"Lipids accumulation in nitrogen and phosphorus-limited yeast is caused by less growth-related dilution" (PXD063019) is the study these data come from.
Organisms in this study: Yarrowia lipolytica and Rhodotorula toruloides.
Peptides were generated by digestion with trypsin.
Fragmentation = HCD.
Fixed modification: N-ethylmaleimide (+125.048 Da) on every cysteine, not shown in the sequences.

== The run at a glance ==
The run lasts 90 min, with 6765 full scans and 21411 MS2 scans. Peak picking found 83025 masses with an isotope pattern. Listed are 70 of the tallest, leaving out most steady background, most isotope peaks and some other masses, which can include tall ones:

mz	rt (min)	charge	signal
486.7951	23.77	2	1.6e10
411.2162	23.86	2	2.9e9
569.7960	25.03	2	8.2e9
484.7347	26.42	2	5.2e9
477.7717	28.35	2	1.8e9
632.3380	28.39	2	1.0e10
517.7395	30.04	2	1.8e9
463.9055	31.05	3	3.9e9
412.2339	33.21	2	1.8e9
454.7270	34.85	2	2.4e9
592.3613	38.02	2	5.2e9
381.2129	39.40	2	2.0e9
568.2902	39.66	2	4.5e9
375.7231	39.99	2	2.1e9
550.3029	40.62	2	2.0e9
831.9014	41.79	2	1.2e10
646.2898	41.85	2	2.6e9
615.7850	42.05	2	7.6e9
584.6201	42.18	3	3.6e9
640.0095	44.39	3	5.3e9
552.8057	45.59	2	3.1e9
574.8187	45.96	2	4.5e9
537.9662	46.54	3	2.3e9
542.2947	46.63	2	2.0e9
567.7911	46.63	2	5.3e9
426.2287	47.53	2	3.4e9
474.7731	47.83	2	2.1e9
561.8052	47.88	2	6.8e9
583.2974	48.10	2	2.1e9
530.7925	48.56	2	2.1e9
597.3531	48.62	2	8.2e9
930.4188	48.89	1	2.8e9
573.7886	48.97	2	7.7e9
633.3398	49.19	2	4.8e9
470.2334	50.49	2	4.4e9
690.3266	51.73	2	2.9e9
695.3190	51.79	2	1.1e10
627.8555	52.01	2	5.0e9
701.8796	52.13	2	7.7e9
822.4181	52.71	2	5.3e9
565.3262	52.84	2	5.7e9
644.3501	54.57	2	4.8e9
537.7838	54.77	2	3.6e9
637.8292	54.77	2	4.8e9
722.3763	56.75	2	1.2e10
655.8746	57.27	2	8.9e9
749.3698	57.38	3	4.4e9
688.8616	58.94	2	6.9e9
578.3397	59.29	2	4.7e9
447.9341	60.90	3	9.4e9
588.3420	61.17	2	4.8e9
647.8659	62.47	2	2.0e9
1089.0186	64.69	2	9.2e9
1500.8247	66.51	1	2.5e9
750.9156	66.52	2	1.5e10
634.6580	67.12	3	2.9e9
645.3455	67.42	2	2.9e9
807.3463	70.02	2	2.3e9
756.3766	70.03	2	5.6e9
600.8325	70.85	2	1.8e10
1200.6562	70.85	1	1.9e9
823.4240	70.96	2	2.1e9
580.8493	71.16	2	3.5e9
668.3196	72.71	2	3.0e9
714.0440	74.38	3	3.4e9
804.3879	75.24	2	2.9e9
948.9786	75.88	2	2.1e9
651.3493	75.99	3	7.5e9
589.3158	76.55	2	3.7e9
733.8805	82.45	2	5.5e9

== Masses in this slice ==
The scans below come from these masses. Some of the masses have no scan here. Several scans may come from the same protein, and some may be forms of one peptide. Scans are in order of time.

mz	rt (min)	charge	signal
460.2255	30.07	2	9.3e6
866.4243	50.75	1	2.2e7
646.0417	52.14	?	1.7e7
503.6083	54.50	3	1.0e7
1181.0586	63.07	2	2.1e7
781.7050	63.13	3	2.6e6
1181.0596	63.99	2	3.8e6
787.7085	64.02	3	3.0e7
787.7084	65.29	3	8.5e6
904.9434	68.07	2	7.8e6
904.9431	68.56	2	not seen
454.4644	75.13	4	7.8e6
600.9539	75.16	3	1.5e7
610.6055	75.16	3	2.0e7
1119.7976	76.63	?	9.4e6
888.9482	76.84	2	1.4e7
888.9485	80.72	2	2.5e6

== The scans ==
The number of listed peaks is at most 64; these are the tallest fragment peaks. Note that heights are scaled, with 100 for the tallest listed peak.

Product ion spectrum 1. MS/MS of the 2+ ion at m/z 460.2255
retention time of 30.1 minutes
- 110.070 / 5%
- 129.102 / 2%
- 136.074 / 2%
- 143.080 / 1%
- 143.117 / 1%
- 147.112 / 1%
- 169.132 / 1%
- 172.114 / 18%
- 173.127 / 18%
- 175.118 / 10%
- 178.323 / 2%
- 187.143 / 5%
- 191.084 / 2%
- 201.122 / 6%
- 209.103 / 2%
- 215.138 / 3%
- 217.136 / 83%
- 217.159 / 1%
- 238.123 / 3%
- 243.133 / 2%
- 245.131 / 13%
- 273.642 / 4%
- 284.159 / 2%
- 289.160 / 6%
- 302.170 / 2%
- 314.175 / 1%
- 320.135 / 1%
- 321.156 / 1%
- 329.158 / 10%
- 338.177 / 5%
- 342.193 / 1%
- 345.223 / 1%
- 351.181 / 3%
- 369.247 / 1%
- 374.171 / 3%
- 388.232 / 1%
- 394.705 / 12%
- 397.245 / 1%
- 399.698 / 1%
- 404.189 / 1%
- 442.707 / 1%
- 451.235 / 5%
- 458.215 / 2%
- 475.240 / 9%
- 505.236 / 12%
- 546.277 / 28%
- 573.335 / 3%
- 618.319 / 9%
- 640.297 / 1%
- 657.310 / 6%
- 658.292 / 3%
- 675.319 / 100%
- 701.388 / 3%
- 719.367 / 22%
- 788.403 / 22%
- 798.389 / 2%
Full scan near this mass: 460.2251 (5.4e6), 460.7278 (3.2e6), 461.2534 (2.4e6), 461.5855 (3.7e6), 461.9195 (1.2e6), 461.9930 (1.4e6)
Peak assignments:
m/z 175.118: y1 +R
m/z 338.177: y2 +Y
m/z 475.240: y3 +H
m/z 546.277: y4 +A
m/z 273.642: y4++
m/z 675.319: y5 +E
m/z 788.403: y6 +I
m/z 394.705: y6++
m/z 245.131: b2 +MI
m/z 374.171: b3 +E
m/z 321.156: y2-NH3
m/z 458.215: y3-NH3
m/z 657.310: y5-H2O
m/z 658.292: y5-NH3
m/z 329.158: y5-H2O++
m/z 217.136: a2
m/z 209.103: int. AH
m/z 215.138: int. IE-CO
m/z 243.133: int. IE
m/z 110.070: H immonium
m/z 136.074: Y immonium
Assignment: MIEAHYR (firm, 99%)

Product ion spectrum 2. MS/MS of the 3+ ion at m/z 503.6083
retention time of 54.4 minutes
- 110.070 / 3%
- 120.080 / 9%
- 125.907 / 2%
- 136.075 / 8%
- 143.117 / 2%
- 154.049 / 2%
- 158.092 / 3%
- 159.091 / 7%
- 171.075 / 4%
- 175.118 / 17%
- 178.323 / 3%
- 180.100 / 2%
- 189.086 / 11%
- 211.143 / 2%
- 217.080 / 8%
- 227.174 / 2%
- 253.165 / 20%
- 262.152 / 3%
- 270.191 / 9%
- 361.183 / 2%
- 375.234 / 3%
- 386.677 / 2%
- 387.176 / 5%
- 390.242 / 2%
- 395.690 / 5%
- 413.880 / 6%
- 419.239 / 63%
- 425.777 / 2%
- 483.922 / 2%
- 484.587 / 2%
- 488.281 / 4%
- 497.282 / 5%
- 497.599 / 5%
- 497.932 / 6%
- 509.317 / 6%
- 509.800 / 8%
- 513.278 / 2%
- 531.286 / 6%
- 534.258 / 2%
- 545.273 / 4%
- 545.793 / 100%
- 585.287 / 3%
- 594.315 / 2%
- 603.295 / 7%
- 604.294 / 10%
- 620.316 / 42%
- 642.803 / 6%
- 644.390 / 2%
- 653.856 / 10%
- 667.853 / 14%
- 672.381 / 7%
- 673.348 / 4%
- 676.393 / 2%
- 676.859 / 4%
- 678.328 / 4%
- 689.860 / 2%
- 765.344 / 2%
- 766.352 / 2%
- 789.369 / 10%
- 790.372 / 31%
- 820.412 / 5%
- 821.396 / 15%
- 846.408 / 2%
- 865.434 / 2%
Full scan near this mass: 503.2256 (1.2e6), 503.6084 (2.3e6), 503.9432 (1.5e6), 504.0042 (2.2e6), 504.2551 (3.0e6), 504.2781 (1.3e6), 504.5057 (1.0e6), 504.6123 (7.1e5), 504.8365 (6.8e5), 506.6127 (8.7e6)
Peak assignments:
m/z 175.118: y1 +R
m/z 419.239: y3 +PF
m/z 620.316: y10++
m/z 413.880: y10+++
m/z 270.191: b2 +LR
m/z 509.317: b5 +PAA
m/z 672.381: b6 +Y
m/z 488.281: b8++ +FR
m/z 545.793: b9++ +D
m/z 594.315: b10++ +P
m/z 667.853: b11++ +F
m/z 158.092: y1-NH3
m/z 673.348: y5-NH3
m/z 820.412: y6-NH3
m/z 689.860: y11-NH3++
m/z 253.165: b2-NH3
m/z 644.390: a6
m/z 497.599: p-H2O+++
m/z 497.932: p-NH3+++
m/z 120.080: F immonium
m/z 136.075: Y immonium
Assignment: LRPAAYFRDPFR (firm, 99%)

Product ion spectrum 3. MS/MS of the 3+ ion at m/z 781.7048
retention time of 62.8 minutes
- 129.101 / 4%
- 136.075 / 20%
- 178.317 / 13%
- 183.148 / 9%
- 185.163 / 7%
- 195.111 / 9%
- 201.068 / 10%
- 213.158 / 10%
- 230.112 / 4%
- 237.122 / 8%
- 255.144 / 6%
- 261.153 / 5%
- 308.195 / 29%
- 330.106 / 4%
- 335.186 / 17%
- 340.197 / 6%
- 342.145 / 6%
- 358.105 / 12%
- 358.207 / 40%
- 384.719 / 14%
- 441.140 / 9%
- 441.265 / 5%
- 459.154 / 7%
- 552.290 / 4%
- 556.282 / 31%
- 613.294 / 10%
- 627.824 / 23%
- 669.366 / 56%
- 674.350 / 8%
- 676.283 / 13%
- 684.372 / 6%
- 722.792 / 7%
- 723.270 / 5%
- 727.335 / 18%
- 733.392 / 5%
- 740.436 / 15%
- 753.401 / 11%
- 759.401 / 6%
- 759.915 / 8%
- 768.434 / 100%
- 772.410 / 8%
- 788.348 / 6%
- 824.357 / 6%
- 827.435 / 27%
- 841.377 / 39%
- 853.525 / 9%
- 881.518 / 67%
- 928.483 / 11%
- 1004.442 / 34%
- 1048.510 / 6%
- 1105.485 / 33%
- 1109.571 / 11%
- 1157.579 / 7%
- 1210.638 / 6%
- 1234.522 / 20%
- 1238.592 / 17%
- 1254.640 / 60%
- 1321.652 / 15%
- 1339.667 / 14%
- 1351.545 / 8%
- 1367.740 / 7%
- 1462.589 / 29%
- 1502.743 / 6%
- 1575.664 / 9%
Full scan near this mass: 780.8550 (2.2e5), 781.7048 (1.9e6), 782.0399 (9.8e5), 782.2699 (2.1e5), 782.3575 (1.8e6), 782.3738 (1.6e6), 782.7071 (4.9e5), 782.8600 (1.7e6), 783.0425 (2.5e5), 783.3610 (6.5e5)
Peak assignments:
m/z 261.153: y2 +NK
m/z 358.207: y3 +P
m/z 613.294: y6 +DGT(-h2o)
m/z 727.335: y7 +N
m/z 841.377: y8 +N
m/z 1004.442: y9 +Y
m/z 1105.485: y10 +T
m/z 1234.522: y11 +E
m/z 1462.589: y12 +C
m/z 1575.664: y13 +I
m/z 788.348: y13++
m/z 556.282: b5
m/z 669.366: b6 +I
m/z 335.186: b6++
m/z 768.434: b7 +V
m/z 384.719: b7++
m/z 881.518: b8 +I
m/z 441.265: b8++
m/z 1109.571: b9 +C
m/z 1339.667: b11 +ET
m/z 1502.743: b12 +Y
m/z 129.101: y1-H2O
m/z 340.197: y3-H2O
m/z 824.357: y8-NH3
m/z 722.792: y12-H2O++
m/z 1321.652: b11-H2O
m/z 740.436: a7
m/z 853.525: a8
m/z 185.163: int. IV-CO
m/z 213.158: int. IV
m/z 342.145: int. IC
m/z 358.105: int. CE
m/z 441.140: int. CET-H2O
m/z 459.154: int. CET
m/z 136.075: Y immonium
Assignment: RGDNIIVICETYNNDGT(-h2o)PNK (tentative, 50%); else RGDNIIVICETYNND(-h2o)GTPNK (tentative, 40%)

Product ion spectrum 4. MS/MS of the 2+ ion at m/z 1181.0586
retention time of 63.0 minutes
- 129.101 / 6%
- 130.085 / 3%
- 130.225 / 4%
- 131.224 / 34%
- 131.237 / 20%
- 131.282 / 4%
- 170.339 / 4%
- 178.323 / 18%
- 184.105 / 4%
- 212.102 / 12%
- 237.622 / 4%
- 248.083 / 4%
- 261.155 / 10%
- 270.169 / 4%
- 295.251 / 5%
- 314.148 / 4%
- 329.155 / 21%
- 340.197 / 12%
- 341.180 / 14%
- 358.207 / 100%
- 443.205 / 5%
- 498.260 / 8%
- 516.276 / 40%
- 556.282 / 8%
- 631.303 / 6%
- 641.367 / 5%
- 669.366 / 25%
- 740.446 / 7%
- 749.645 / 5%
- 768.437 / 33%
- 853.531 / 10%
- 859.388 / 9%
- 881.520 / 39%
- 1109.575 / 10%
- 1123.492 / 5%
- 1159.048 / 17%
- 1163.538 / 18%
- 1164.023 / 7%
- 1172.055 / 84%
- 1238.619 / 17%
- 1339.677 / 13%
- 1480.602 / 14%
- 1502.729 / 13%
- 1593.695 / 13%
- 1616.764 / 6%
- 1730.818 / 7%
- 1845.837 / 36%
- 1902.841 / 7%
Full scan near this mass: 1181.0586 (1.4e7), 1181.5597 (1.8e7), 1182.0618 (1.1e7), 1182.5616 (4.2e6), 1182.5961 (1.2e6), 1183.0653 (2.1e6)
Peak assignments:
m/z 261.155: y2 +NK
m/z 358.207: y3 +P
m/z 516.276: y5 +GT
m/z 631.303: y6 +D
m/z 859.388: y8 +NN
m/z 1123.492: y10 +TY
m/z 1480.602: y12 +CE
m/z 1593.695: y13 +I
m/z 329.155: b3 +RGD
m/z 443.205: b4 +N
m/z 556.282: b5 +I
m/z 669.366: b6 +I
m/z 768.437: b7 +V
m/z 881.520: b8 +I
m/z 1109.575: b9 +C
m/z 1238.619: b10 +E
m/z 1339.677: b11 +T
m/z 1502.729: b12 +Y
m/z 1616.764: b13 +N
m/z 1730.818: b14 +N
m/z 1845.837: b15 +D
m/z 1902.841: b16 +G
m/z 129.101: y1-H2O
m/z 130.085: y1-NH3
m/z 340.197: y3-H2O
m/z 341.180: y3-NH3
m/z 498.260: y5-H2O
m/z 641.367: a6
m/z 1172.055: p-H2O++
m/z 212.102: int. PN
Assignment: RGDNIIVICETYNNDGTPNK (firm, 99%)

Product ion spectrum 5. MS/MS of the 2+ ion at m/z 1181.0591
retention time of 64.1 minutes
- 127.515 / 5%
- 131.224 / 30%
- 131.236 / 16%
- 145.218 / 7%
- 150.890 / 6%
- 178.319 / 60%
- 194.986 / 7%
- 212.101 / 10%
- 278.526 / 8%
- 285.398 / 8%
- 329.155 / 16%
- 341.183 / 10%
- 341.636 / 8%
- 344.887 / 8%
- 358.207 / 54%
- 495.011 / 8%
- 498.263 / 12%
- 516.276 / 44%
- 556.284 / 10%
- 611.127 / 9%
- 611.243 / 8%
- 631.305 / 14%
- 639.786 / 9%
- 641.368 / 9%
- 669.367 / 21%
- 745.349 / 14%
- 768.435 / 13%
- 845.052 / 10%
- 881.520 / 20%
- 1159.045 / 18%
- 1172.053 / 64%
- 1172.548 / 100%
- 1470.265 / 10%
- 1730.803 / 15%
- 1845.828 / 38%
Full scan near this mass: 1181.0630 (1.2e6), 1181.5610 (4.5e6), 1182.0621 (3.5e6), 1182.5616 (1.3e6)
The same precursor as scan 4. Shared peaks include scan 4's b6, b7, b8, b14, b15, y3, y5 and y6.
Peak assignments:
m/z 358.207: y3 +PNK
m/z 516.276: y5 +GT
m/z 631.305: y6 +D
m/z 745.349: y7 +N
m/z 329.155: b3 +RGD
m/z 556.284: b5 +NI
m/z 669.367: b6 +I
m/z 768.435: b7 +V
m/z 881.520: b8 +I
m/z 1730.803: b14
m/z 1845.828: b15 +D
m/z 341.183: y3-NH3
m/z 498.263: y5-H2O
m/z 641.368: a6
m/z 1172.053: p-H2O++
m/z 1172.548: p-NH3++
m/z 212.101: int. PN
Assignment: RGDNIIVICETYNNDGTPNK (good, 90%)

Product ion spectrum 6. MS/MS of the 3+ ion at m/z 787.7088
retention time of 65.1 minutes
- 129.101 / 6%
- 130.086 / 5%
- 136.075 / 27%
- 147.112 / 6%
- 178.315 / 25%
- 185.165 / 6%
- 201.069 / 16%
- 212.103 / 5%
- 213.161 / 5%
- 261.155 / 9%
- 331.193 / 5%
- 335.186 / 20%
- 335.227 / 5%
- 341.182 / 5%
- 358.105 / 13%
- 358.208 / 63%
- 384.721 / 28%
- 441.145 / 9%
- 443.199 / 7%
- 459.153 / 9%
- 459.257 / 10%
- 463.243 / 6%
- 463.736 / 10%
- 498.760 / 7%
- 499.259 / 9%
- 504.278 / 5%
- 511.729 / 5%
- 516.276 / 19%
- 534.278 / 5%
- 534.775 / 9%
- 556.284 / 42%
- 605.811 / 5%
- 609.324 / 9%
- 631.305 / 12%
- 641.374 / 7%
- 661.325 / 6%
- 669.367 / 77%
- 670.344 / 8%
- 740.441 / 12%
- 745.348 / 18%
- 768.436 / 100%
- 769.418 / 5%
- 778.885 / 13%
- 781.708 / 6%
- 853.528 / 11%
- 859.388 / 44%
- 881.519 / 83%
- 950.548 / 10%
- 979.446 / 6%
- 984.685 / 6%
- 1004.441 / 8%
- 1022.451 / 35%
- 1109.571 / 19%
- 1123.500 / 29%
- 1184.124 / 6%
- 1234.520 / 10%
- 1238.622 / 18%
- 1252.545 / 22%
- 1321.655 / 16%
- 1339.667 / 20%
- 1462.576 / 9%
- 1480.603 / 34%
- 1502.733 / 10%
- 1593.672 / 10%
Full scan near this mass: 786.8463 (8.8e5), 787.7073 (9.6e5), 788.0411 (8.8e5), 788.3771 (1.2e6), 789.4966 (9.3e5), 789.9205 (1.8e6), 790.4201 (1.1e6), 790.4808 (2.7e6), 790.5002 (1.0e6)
Same neutral mass as scan 5, in a different charge state. Recurring here: that scan's b5, b6, b7, b8, y3, y5, y6 and y7.
Peak assignments:
m/z 147.112: y1 +K
m/z 261.155: y2 +N
m/z 358.208: y3 +P
m/z 459.257: y4 +T
m/z 516.276: y5 +G
m/z 631.305: y6 +D
m/z 745.348: y7 +N
m/z 859.388: y8 +N
m/z 1022.451: y9 +Y
m/z 511.729: y9++
m/z 1123.500: y10 +T
m/z 1252.545: y11 +E
m/z 1480.603: y12 +C
m/z 1593.672: y13 +I
m/z 443.199: b4
m/z 556.284: b5 +I
m/z 669.367: b6 +I
m/z 335.186: b6++
m/z 768.436: b7 +V
m/z 384.721: b7++
m/z 881.519: b8 +I
m/z 1109.571: b9 +C
m/z 1238.622: b10 +E
m/z 1339.667: b11 +T
m/z 670.344: b11++
m/z 1502.733: b12 +Y
m/z 129.101: y1-H2O
m/z 130.086: y1-NH3
m/z 341.182: y3-NH3
m/z 1004.441: y9-H2O
m/z 1234.520: y11-H2O
m/z 1462.576: y12-H2O
m/z 1321.655: b11-H2O
m/z 661.325: b11-H2O++
m/z 641.374: a6
m/z 740.441: a7
m/z 853.528: a8
m/z 781.708: p-H2O+++
m/z 185.165: int. IV-CO
m/z 212.103: int. PN
m/z 213.161: int. IV
m/z 358.105: int. CE
m/z 441.145: int. CET-H2O
m/z 459.153: int. CET
m/z 136.075: Y immonium
Assignment: RGDNIIVICETYNNDGTPNK (firm, 99%)

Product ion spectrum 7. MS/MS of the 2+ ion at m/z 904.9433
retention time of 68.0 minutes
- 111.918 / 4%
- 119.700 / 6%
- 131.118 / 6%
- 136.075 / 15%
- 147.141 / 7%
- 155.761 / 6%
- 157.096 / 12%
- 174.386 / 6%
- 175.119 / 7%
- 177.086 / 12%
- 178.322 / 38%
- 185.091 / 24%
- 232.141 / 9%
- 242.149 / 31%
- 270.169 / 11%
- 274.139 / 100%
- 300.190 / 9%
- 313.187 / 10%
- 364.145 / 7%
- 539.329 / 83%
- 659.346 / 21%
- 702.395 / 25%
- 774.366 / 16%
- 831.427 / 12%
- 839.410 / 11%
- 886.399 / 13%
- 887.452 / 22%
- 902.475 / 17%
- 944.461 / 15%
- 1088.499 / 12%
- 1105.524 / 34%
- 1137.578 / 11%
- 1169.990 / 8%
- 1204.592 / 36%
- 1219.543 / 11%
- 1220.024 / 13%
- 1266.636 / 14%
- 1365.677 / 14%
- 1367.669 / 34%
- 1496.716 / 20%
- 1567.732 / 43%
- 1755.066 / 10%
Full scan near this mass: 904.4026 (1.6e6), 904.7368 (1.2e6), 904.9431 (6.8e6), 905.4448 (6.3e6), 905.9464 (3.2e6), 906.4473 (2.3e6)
Peak assignments:
m/z 175.119: y1 +R
m/z 659.346: y6
m/z 774.366: y7 +D
m/z 887.452: y8 +I
m/z 1105.524: y9 +W(diox)
m/z 1204.592: y10 +V
m/z 1367.669: y11 +Y
m/z 1567.732: y13 +AE
m/z 242.149: b2 +IQ
m/z 313.187: b3 +A
m/z 1088.499: y9-NH3
m/z 136.075: Y immonium
Assignment: IQAEYVW(diox)IDAENGLR (good, 90%)

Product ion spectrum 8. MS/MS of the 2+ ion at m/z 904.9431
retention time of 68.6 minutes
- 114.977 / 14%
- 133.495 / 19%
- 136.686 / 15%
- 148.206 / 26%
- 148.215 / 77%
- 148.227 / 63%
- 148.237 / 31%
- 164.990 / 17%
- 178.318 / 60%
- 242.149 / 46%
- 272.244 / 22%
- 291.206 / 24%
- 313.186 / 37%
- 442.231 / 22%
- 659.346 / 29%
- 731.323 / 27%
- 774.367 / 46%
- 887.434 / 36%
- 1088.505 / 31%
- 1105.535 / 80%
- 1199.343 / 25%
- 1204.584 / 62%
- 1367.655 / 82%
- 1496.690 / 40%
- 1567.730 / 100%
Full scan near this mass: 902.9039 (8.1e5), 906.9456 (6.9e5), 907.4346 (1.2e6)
Same precursor as scan 7. The peaks in common include scan 7's b2, b3, y6, y7, y9, y10, y11 and y13.
Peak assignments:
m/z 659.346: y6
m/z 774.367: y7 +D
m/z 1105.535: y9 +W(diox)I
m/z 1204.584: y10 +V
m/z 1367.655: y11 +Y
m/z 1496.690: y12 +E
m/z 1567.730: y13 +A
m/z 242.149: b2 +IQ
m/z 313.186: b3 +A
m/z 442.231: b4 +E
m/z 1088.505: y9-NH3
Assignment: IQAEYVW(diox)IDAENGLR (good, 90%)

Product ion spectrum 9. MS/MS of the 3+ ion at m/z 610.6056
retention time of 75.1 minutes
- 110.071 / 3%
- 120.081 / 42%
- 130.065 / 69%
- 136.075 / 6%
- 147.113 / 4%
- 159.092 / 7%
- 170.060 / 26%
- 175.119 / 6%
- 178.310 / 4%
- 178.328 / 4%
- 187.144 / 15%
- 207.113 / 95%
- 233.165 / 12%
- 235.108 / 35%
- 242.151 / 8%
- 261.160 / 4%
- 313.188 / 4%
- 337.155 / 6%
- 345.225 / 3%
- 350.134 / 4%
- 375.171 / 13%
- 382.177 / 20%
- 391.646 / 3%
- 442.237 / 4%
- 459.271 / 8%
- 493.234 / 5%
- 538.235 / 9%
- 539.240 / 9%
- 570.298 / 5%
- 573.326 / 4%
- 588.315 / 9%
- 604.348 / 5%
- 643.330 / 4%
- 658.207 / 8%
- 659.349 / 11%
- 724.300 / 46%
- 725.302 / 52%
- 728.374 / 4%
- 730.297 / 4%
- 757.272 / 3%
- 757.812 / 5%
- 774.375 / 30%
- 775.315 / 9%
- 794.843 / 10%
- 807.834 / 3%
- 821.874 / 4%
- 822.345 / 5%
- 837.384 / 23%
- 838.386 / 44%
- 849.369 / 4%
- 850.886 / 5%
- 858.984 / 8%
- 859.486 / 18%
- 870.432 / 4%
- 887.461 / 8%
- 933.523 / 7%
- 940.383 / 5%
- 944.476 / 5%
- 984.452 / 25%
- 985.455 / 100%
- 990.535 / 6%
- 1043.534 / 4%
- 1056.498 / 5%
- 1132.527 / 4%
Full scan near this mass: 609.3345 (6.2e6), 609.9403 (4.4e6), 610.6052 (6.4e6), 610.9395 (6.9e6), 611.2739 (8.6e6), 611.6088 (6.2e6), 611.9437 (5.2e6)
Relative to scan 7, the neutral mass is about 20.92 Da heavier. Recurring here: that scan's b2, b3, y1, y6, y7 and y8.
Peak assignments:
m/z 175.119: y1 +R
m/z 345.225: y3 +GL
m/z 459.271: y4 +N
m/z 588.315: y5 +E
m/z 659.349: y6 +A
m/z 774.375: y7 +D
m/z 887.461: y8 +I
m/z 794.843: y13++
m/z 242.151: b2 +IQ
m/z 313.188: b3 +A
m/z 658.207: b5 +E(fe)Y
m/z 757.272: b6 +V
m/z 442.237: y4-NH3
m/z 570.298: y5-H2O
m/z 870.432: y8-NH3
m/z 136.075: Y immonium
m/z 159.092: W immonium
Assignment: IQAEYVWIDAENGLR and an iron(III) ion in place of three protons (+52.911 Da), position not fixed by the fragments (good, 90%)

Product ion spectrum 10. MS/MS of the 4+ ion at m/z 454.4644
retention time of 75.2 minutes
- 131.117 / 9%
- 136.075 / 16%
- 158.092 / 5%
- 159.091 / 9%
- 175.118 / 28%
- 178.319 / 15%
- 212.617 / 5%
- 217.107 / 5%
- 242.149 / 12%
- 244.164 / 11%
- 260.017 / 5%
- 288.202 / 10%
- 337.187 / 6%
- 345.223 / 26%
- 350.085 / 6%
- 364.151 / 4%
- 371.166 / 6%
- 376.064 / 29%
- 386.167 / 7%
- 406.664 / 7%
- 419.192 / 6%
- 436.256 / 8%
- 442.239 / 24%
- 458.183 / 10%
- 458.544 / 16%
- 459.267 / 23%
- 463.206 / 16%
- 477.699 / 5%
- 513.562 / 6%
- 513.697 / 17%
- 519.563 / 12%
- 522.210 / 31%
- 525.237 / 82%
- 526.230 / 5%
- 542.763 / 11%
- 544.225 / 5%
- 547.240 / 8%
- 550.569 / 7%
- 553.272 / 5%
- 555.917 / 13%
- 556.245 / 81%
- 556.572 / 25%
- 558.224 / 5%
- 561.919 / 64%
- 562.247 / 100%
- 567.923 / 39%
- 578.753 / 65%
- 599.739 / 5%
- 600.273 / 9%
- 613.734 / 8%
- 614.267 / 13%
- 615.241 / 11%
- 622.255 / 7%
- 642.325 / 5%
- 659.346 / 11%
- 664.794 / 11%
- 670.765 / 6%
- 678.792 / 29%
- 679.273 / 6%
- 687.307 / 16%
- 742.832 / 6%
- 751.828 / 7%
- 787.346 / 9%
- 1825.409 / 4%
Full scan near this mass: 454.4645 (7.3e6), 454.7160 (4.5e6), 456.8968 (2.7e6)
Relative to scan 7, this peptide measures about 5.96 Da heavier. Shared peaks include that scan's b2, y1 and y6.
Peak assignments:
m/z 175.118: y1 +R
m/z 288.202: y2 +L
m/z 345.223: y3 +G
m/z 459.267: y4 +N
m/z 659.346: y6 +AE
m/z 406.664: y7++ +D(ca)
m/z 463.206: y8++ +I
m/z 556.245: y9++ +W
m/z 687.307: y11++ +YV
m/z 751.828: y12++ +E
m/z 787.346: y13++ +A
m/z 242.149: b2 +IQ
m/z 158.092: y1-NH3
m/z 442.239: y4-NH3
m/z 642.325: y6-NH3
m/z 547.240: y9-H2O++
m/z 678.792: y11-NH3++
m/z 742.832: y12-H2O++
m/z 364.151: int. AEY
m/z 136.075: Y immonium
m/z 159.091: W immonium
Assignment: IQAEYVWIDAENGLR, carrying a calcium ion in place of two protons (+37.947 Da) at an undetermined site (good, 90%)

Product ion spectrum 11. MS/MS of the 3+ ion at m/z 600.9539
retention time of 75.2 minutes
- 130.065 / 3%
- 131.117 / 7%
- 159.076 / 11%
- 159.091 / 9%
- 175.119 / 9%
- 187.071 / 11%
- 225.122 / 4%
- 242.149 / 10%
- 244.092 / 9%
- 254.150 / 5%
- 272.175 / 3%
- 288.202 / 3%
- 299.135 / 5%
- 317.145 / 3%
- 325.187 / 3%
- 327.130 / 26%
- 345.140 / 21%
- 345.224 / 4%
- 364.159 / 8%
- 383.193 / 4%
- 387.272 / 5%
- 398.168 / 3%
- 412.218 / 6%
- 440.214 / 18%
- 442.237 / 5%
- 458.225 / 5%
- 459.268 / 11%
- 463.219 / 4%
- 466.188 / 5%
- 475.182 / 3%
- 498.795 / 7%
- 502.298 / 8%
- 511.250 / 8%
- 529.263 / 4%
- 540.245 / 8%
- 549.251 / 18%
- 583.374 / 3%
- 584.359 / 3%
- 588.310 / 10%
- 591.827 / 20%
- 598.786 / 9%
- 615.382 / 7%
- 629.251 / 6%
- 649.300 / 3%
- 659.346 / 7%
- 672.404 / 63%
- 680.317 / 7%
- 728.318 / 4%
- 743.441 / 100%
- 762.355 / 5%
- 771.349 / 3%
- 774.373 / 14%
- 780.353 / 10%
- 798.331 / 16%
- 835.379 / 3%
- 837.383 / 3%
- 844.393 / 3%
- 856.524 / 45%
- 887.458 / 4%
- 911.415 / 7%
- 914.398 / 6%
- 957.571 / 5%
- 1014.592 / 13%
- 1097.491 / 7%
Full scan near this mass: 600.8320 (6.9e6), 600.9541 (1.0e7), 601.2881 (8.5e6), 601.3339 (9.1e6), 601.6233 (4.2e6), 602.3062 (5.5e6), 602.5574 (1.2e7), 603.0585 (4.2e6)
Relative to scan 8, this peptide measures about 8.03 Da lighter. Shared peaks include that scan's b2 and y6. Shifted by that mass: scan 8's y9 to 1097.491.
Peak assignments:
m/z 175.119: y1 +R
m/z 288.202: y2 +L
m/z 345.224: y3 +G
m/z 459.268: y4 +N
m/z 588.310: y5 +E
m/z 659.346: y6 +A
m/z 798.331: y7 +D(al)
m/z 911.415: y8 +I
m/z 1097.491: y9 +W
m/z 549.251: y9++
m/z 598.786: y10++ +V
m/z 680.317: y11++ +Y
m/z 780.353: y13++ +AE
m/z 844.393: y14++ +Q
m/z 242.149: b2 +IQ
m/z 540.245: y9-H2O++
m/z 771.349: y13-H2O++
m/z 835.379: y14-H2O++
m/z 225.122: b2-NH3
m/z 463.219: int. AEYV
m/z 159.091: W immonium
Assignment: IQAEYVWIDAENGLR with an aluminium ion in place of three protons (+23.958 Da); the site is not settled (good, 90%)

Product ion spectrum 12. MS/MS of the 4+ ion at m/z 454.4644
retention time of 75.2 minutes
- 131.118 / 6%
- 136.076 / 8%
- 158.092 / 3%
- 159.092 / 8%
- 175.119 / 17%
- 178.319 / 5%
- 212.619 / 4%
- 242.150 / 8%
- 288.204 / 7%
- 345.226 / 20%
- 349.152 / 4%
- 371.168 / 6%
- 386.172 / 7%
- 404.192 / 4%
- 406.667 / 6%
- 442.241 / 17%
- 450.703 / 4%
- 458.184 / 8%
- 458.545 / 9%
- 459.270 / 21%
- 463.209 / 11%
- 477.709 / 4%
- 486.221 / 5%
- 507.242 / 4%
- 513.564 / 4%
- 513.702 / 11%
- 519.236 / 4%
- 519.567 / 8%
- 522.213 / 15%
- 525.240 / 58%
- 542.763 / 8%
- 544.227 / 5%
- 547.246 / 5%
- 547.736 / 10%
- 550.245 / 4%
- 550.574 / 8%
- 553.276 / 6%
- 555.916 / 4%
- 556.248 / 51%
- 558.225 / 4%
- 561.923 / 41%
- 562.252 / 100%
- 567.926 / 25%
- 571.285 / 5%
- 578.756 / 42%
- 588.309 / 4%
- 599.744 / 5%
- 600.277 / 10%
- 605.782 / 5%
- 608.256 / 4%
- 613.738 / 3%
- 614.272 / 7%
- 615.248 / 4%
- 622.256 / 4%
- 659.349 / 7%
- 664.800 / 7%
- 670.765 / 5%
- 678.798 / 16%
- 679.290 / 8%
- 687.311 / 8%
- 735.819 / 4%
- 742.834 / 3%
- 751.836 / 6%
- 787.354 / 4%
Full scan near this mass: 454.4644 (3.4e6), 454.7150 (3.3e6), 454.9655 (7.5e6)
The same precursor as scan 10 and at about the same time. Recurring here: scan 10's y4, y6, y7++, y8++, y9++, y11++, y12++ and y13++.
Peak assignments:
m/z 175.119: y1 +R
m/z 288.204: y2 +L
m/z 345.226: y3 +G
m/z 459.270: y4 +N
m/z 588.309: y5 +E
m/z 659.349: y6 +A
m/z 406.667: y7++ +D(ca)
m/z 463.209: y8++ +I
m/z 556.248: y9++ +W
m/z 605.782: y10++ +V
m/z 687.311: y11++ +Y
m/z 751.836: y12++ +E
m/z 787.354: y13++ +A
m/z 242.150: b2 +IQ
m/z 158.092: y1-NH3
m/z 442.241: y4-NH3
m/z 571.285: y5-NH3
m/z 547.246: y9-H2O++
m/z 547.736: y9-NH3++
m/z 678.798: y11-NH3++
m/z 742.834: y12-H2O++
m/z 136.076: Y immonium
m/z 159.092: W immonium
Assignment: IQAEYVWIDAENGLR with a calcium ion in place of two protons (+37.947 Da) (unlocalised) (good, 90%)

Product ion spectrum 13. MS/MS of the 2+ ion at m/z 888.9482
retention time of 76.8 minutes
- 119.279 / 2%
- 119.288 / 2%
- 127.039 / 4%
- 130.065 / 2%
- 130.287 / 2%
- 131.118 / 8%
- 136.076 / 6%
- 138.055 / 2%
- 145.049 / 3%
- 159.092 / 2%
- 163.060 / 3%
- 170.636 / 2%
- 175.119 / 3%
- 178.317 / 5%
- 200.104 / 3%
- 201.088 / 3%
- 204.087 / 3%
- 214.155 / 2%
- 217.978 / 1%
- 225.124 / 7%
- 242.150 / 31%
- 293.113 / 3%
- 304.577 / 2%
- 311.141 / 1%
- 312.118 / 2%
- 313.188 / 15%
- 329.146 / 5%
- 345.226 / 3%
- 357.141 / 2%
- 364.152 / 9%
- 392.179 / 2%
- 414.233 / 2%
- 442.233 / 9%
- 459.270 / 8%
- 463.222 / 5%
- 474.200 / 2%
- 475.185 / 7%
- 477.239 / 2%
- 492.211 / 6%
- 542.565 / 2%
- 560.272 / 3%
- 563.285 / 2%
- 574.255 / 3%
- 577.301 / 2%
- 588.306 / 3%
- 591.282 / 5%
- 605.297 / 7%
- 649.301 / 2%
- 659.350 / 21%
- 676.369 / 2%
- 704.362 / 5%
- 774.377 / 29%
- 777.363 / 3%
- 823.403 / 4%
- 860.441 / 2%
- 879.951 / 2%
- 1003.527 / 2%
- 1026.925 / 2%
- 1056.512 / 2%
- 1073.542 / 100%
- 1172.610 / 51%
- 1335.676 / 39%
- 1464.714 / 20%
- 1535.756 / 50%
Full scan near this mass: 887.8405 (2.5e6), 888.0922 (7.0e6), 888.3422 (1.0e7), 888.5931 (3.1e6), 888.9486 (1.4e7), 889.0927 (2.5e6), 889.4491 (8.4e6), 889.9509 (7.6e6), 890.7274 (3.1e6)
Against scan 11, this peptide measures about 23.96 Da lighter. The peaks in common include scan 11's b2, y1, y3, y4, y5 and y6. Shifted by that mass: that scan's y7 to 774.377, y9 to 1073.542.
Peak assignments:
m/z 175.119: y1 +R
m/z 345.226: y3 +GL
m/z 459.270: y4 +N
m/z 588.306: y5 +E
m/z 659.350: y6 +A
m/z 774.377: y7 +D
m/z 1073.542: y9 +WI
m/z 1172.610: y10 +V
m/z 1335.676: y11 +Y
m/z 1464.714: y12 +E
m/z 1535.756: y13 +A
m/z 242.150: b2 +IQ
m/z 313.188: b3 +A
m/z 442.233: b4 +E
m/z 605.297: b5 +Y
m/z 704.362: b6 +V
m/z 1003.527: b8 +WI
m/z 1056.512: y9-NH3
m/z 823.403: y14-H2O++
m/z 225.124: b2-NH3
m/z 214.155: a2
m/z 414.233: a4
m/z 577.301: a5
m/z 676.369: a6
m/z 879.951: p-H2O++
m/z 200.104: int. QA
m/z 201.088: int. AE
m/z 293.113: int. EY
m/z 329.146: int. QAE
m/z 364.152: int. AEY
m/z 463.222: int. AEYV
m/z 492.211: int. QAEY
m/z 136.076: Y immonium
m/z 159.092: W immonium
Assignment: IQAEYVWIDAENGLR (firm, 99%)

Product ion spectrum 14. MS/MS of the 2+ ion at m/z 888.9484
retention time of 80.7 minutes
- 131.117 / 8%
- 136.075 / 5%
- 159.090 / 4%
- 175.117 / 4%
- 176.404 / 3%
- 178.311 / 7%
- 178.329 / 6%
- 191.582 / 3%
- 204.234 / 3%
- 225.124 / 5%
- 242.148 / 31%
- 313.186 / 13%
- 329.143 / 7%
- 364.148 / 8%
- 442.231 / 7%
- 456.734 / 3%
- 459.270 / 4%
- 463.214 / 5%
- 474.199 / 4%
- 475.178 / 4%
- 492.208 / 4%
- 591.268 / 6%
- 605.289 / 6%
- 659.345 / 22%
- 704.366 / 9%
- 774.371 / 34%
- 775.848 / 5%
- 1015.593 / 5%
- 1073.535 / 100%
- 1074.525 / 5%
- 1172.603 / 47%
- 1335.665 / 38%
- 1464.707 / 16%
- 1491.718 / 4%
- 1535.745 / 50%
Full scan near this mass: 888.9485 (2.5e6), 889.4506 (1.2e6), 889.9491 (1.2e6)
The same precursor as scan 13, but 4 min later. Shared peaks include scan 13's y4, y6, y7, y9, y10, y11, y12 and y13.
Peak assignments:
m/z 175.117: y1 +R
m/z 459.270: y4 +NGL
m/z 659.345: y6 +AE
m/z 774.371: y7 +D
m/z 1073.535: y9 +WI
m/z 1172.603: y10 +V
m/z 1335.665: y11 +Y
m/z 1464.707: y12 +E
m/z 1535.745: y13 +A
m/z 242.148: b2 +IQ
m/z 313.186: b3 +A
m/z 442.231: b4 +E
m/z 605.289: b5 +Y
m/z 704.366: b6 +V
m/z 225.124: b2-NH3
m/z 329.143: int. QAE
m/z 364.148: int. AEY
m/z 463.214: int. AEYV
m/z 492.208: int. QAEY
m/z 136.075: Y immonium
m/z 159.090: W immonium
Assignment: IQAEYVWIDAENGLR (firm, 99%)

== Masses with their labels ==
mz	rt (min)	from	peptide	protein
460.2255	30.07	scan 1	MIEAHYR	Glutamine synthetase (A0A061BC96)
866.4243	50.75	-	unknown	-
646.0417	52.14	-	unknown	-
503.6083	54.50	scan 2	LRPAAYFRDPFR	Glutamine synthetase (A0A061BC96)
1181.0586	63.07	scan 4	RGDNIIVICETYNNDGTPNK	Glutamine synthetase (A0A061BC96)
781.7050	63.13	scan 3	RGDNIIVICETYNNDGT(-h2o)PNK (site uncertain)	Glutamine synthetase (A0A061BC96)
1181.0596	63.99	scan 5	RGDNIIVICETYNNDGTPNK	Glutamine synthetase (A0A061BC96)
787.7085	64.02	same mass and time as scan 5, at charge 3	RGDNIIVICETYNNDGTPNK	Glutamine synthetase (A0A061BC96)
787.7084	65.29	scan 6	RGDNIIVICETYNNDGTPNK	Glutamine synthetase (A0A061BC96)
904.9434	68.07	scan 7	IQAEYVW(diox)IDAENGLR	Glutamine synthetase (A0A061BC96)
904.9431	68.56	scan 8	IQAEYVW(diox)IDAENGLR	Glutamine synthetase (A0A061BC96)
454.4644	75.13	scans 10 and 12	IQAEYVWIDAENGLR and a calcium ion in place of two protons (+37.947 Da), position not fixed by the fragments	Glutamine synthetase (A0A061BC96)
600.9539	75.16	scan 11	IQAEYVWIDAENGLR plus an aluminium ion in place of three protons (+23.958 Da), site not determined	Glutamine synthetase (A0A061BC96)
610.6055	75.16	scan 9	IQAEYVWIDAENGLR plus an iron(III) ion in place of three protons (+52.911 Da), site not determined	Glutamine synthetase (A0A061BC96)
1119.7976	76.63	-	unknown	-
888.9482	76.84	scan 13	IQAEYVWIDAENGLR	Glutamine synthetase (A0A061BC96)
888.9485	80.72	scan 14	IQAEYVWIDAENGLR	Glutamine synthetase (A0A061BC96)

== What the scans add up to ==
- Scans 1, 2, 3, 4, 5, 6, 7, 8, 9, 10, 11, 12, 13 and 14: 4 peptides of Glutamine synthetase (RHTO0S_13e04434g, A0A061BC96). These scans cover residues 28-42, 80-111 and 176-182 of its 360 residues.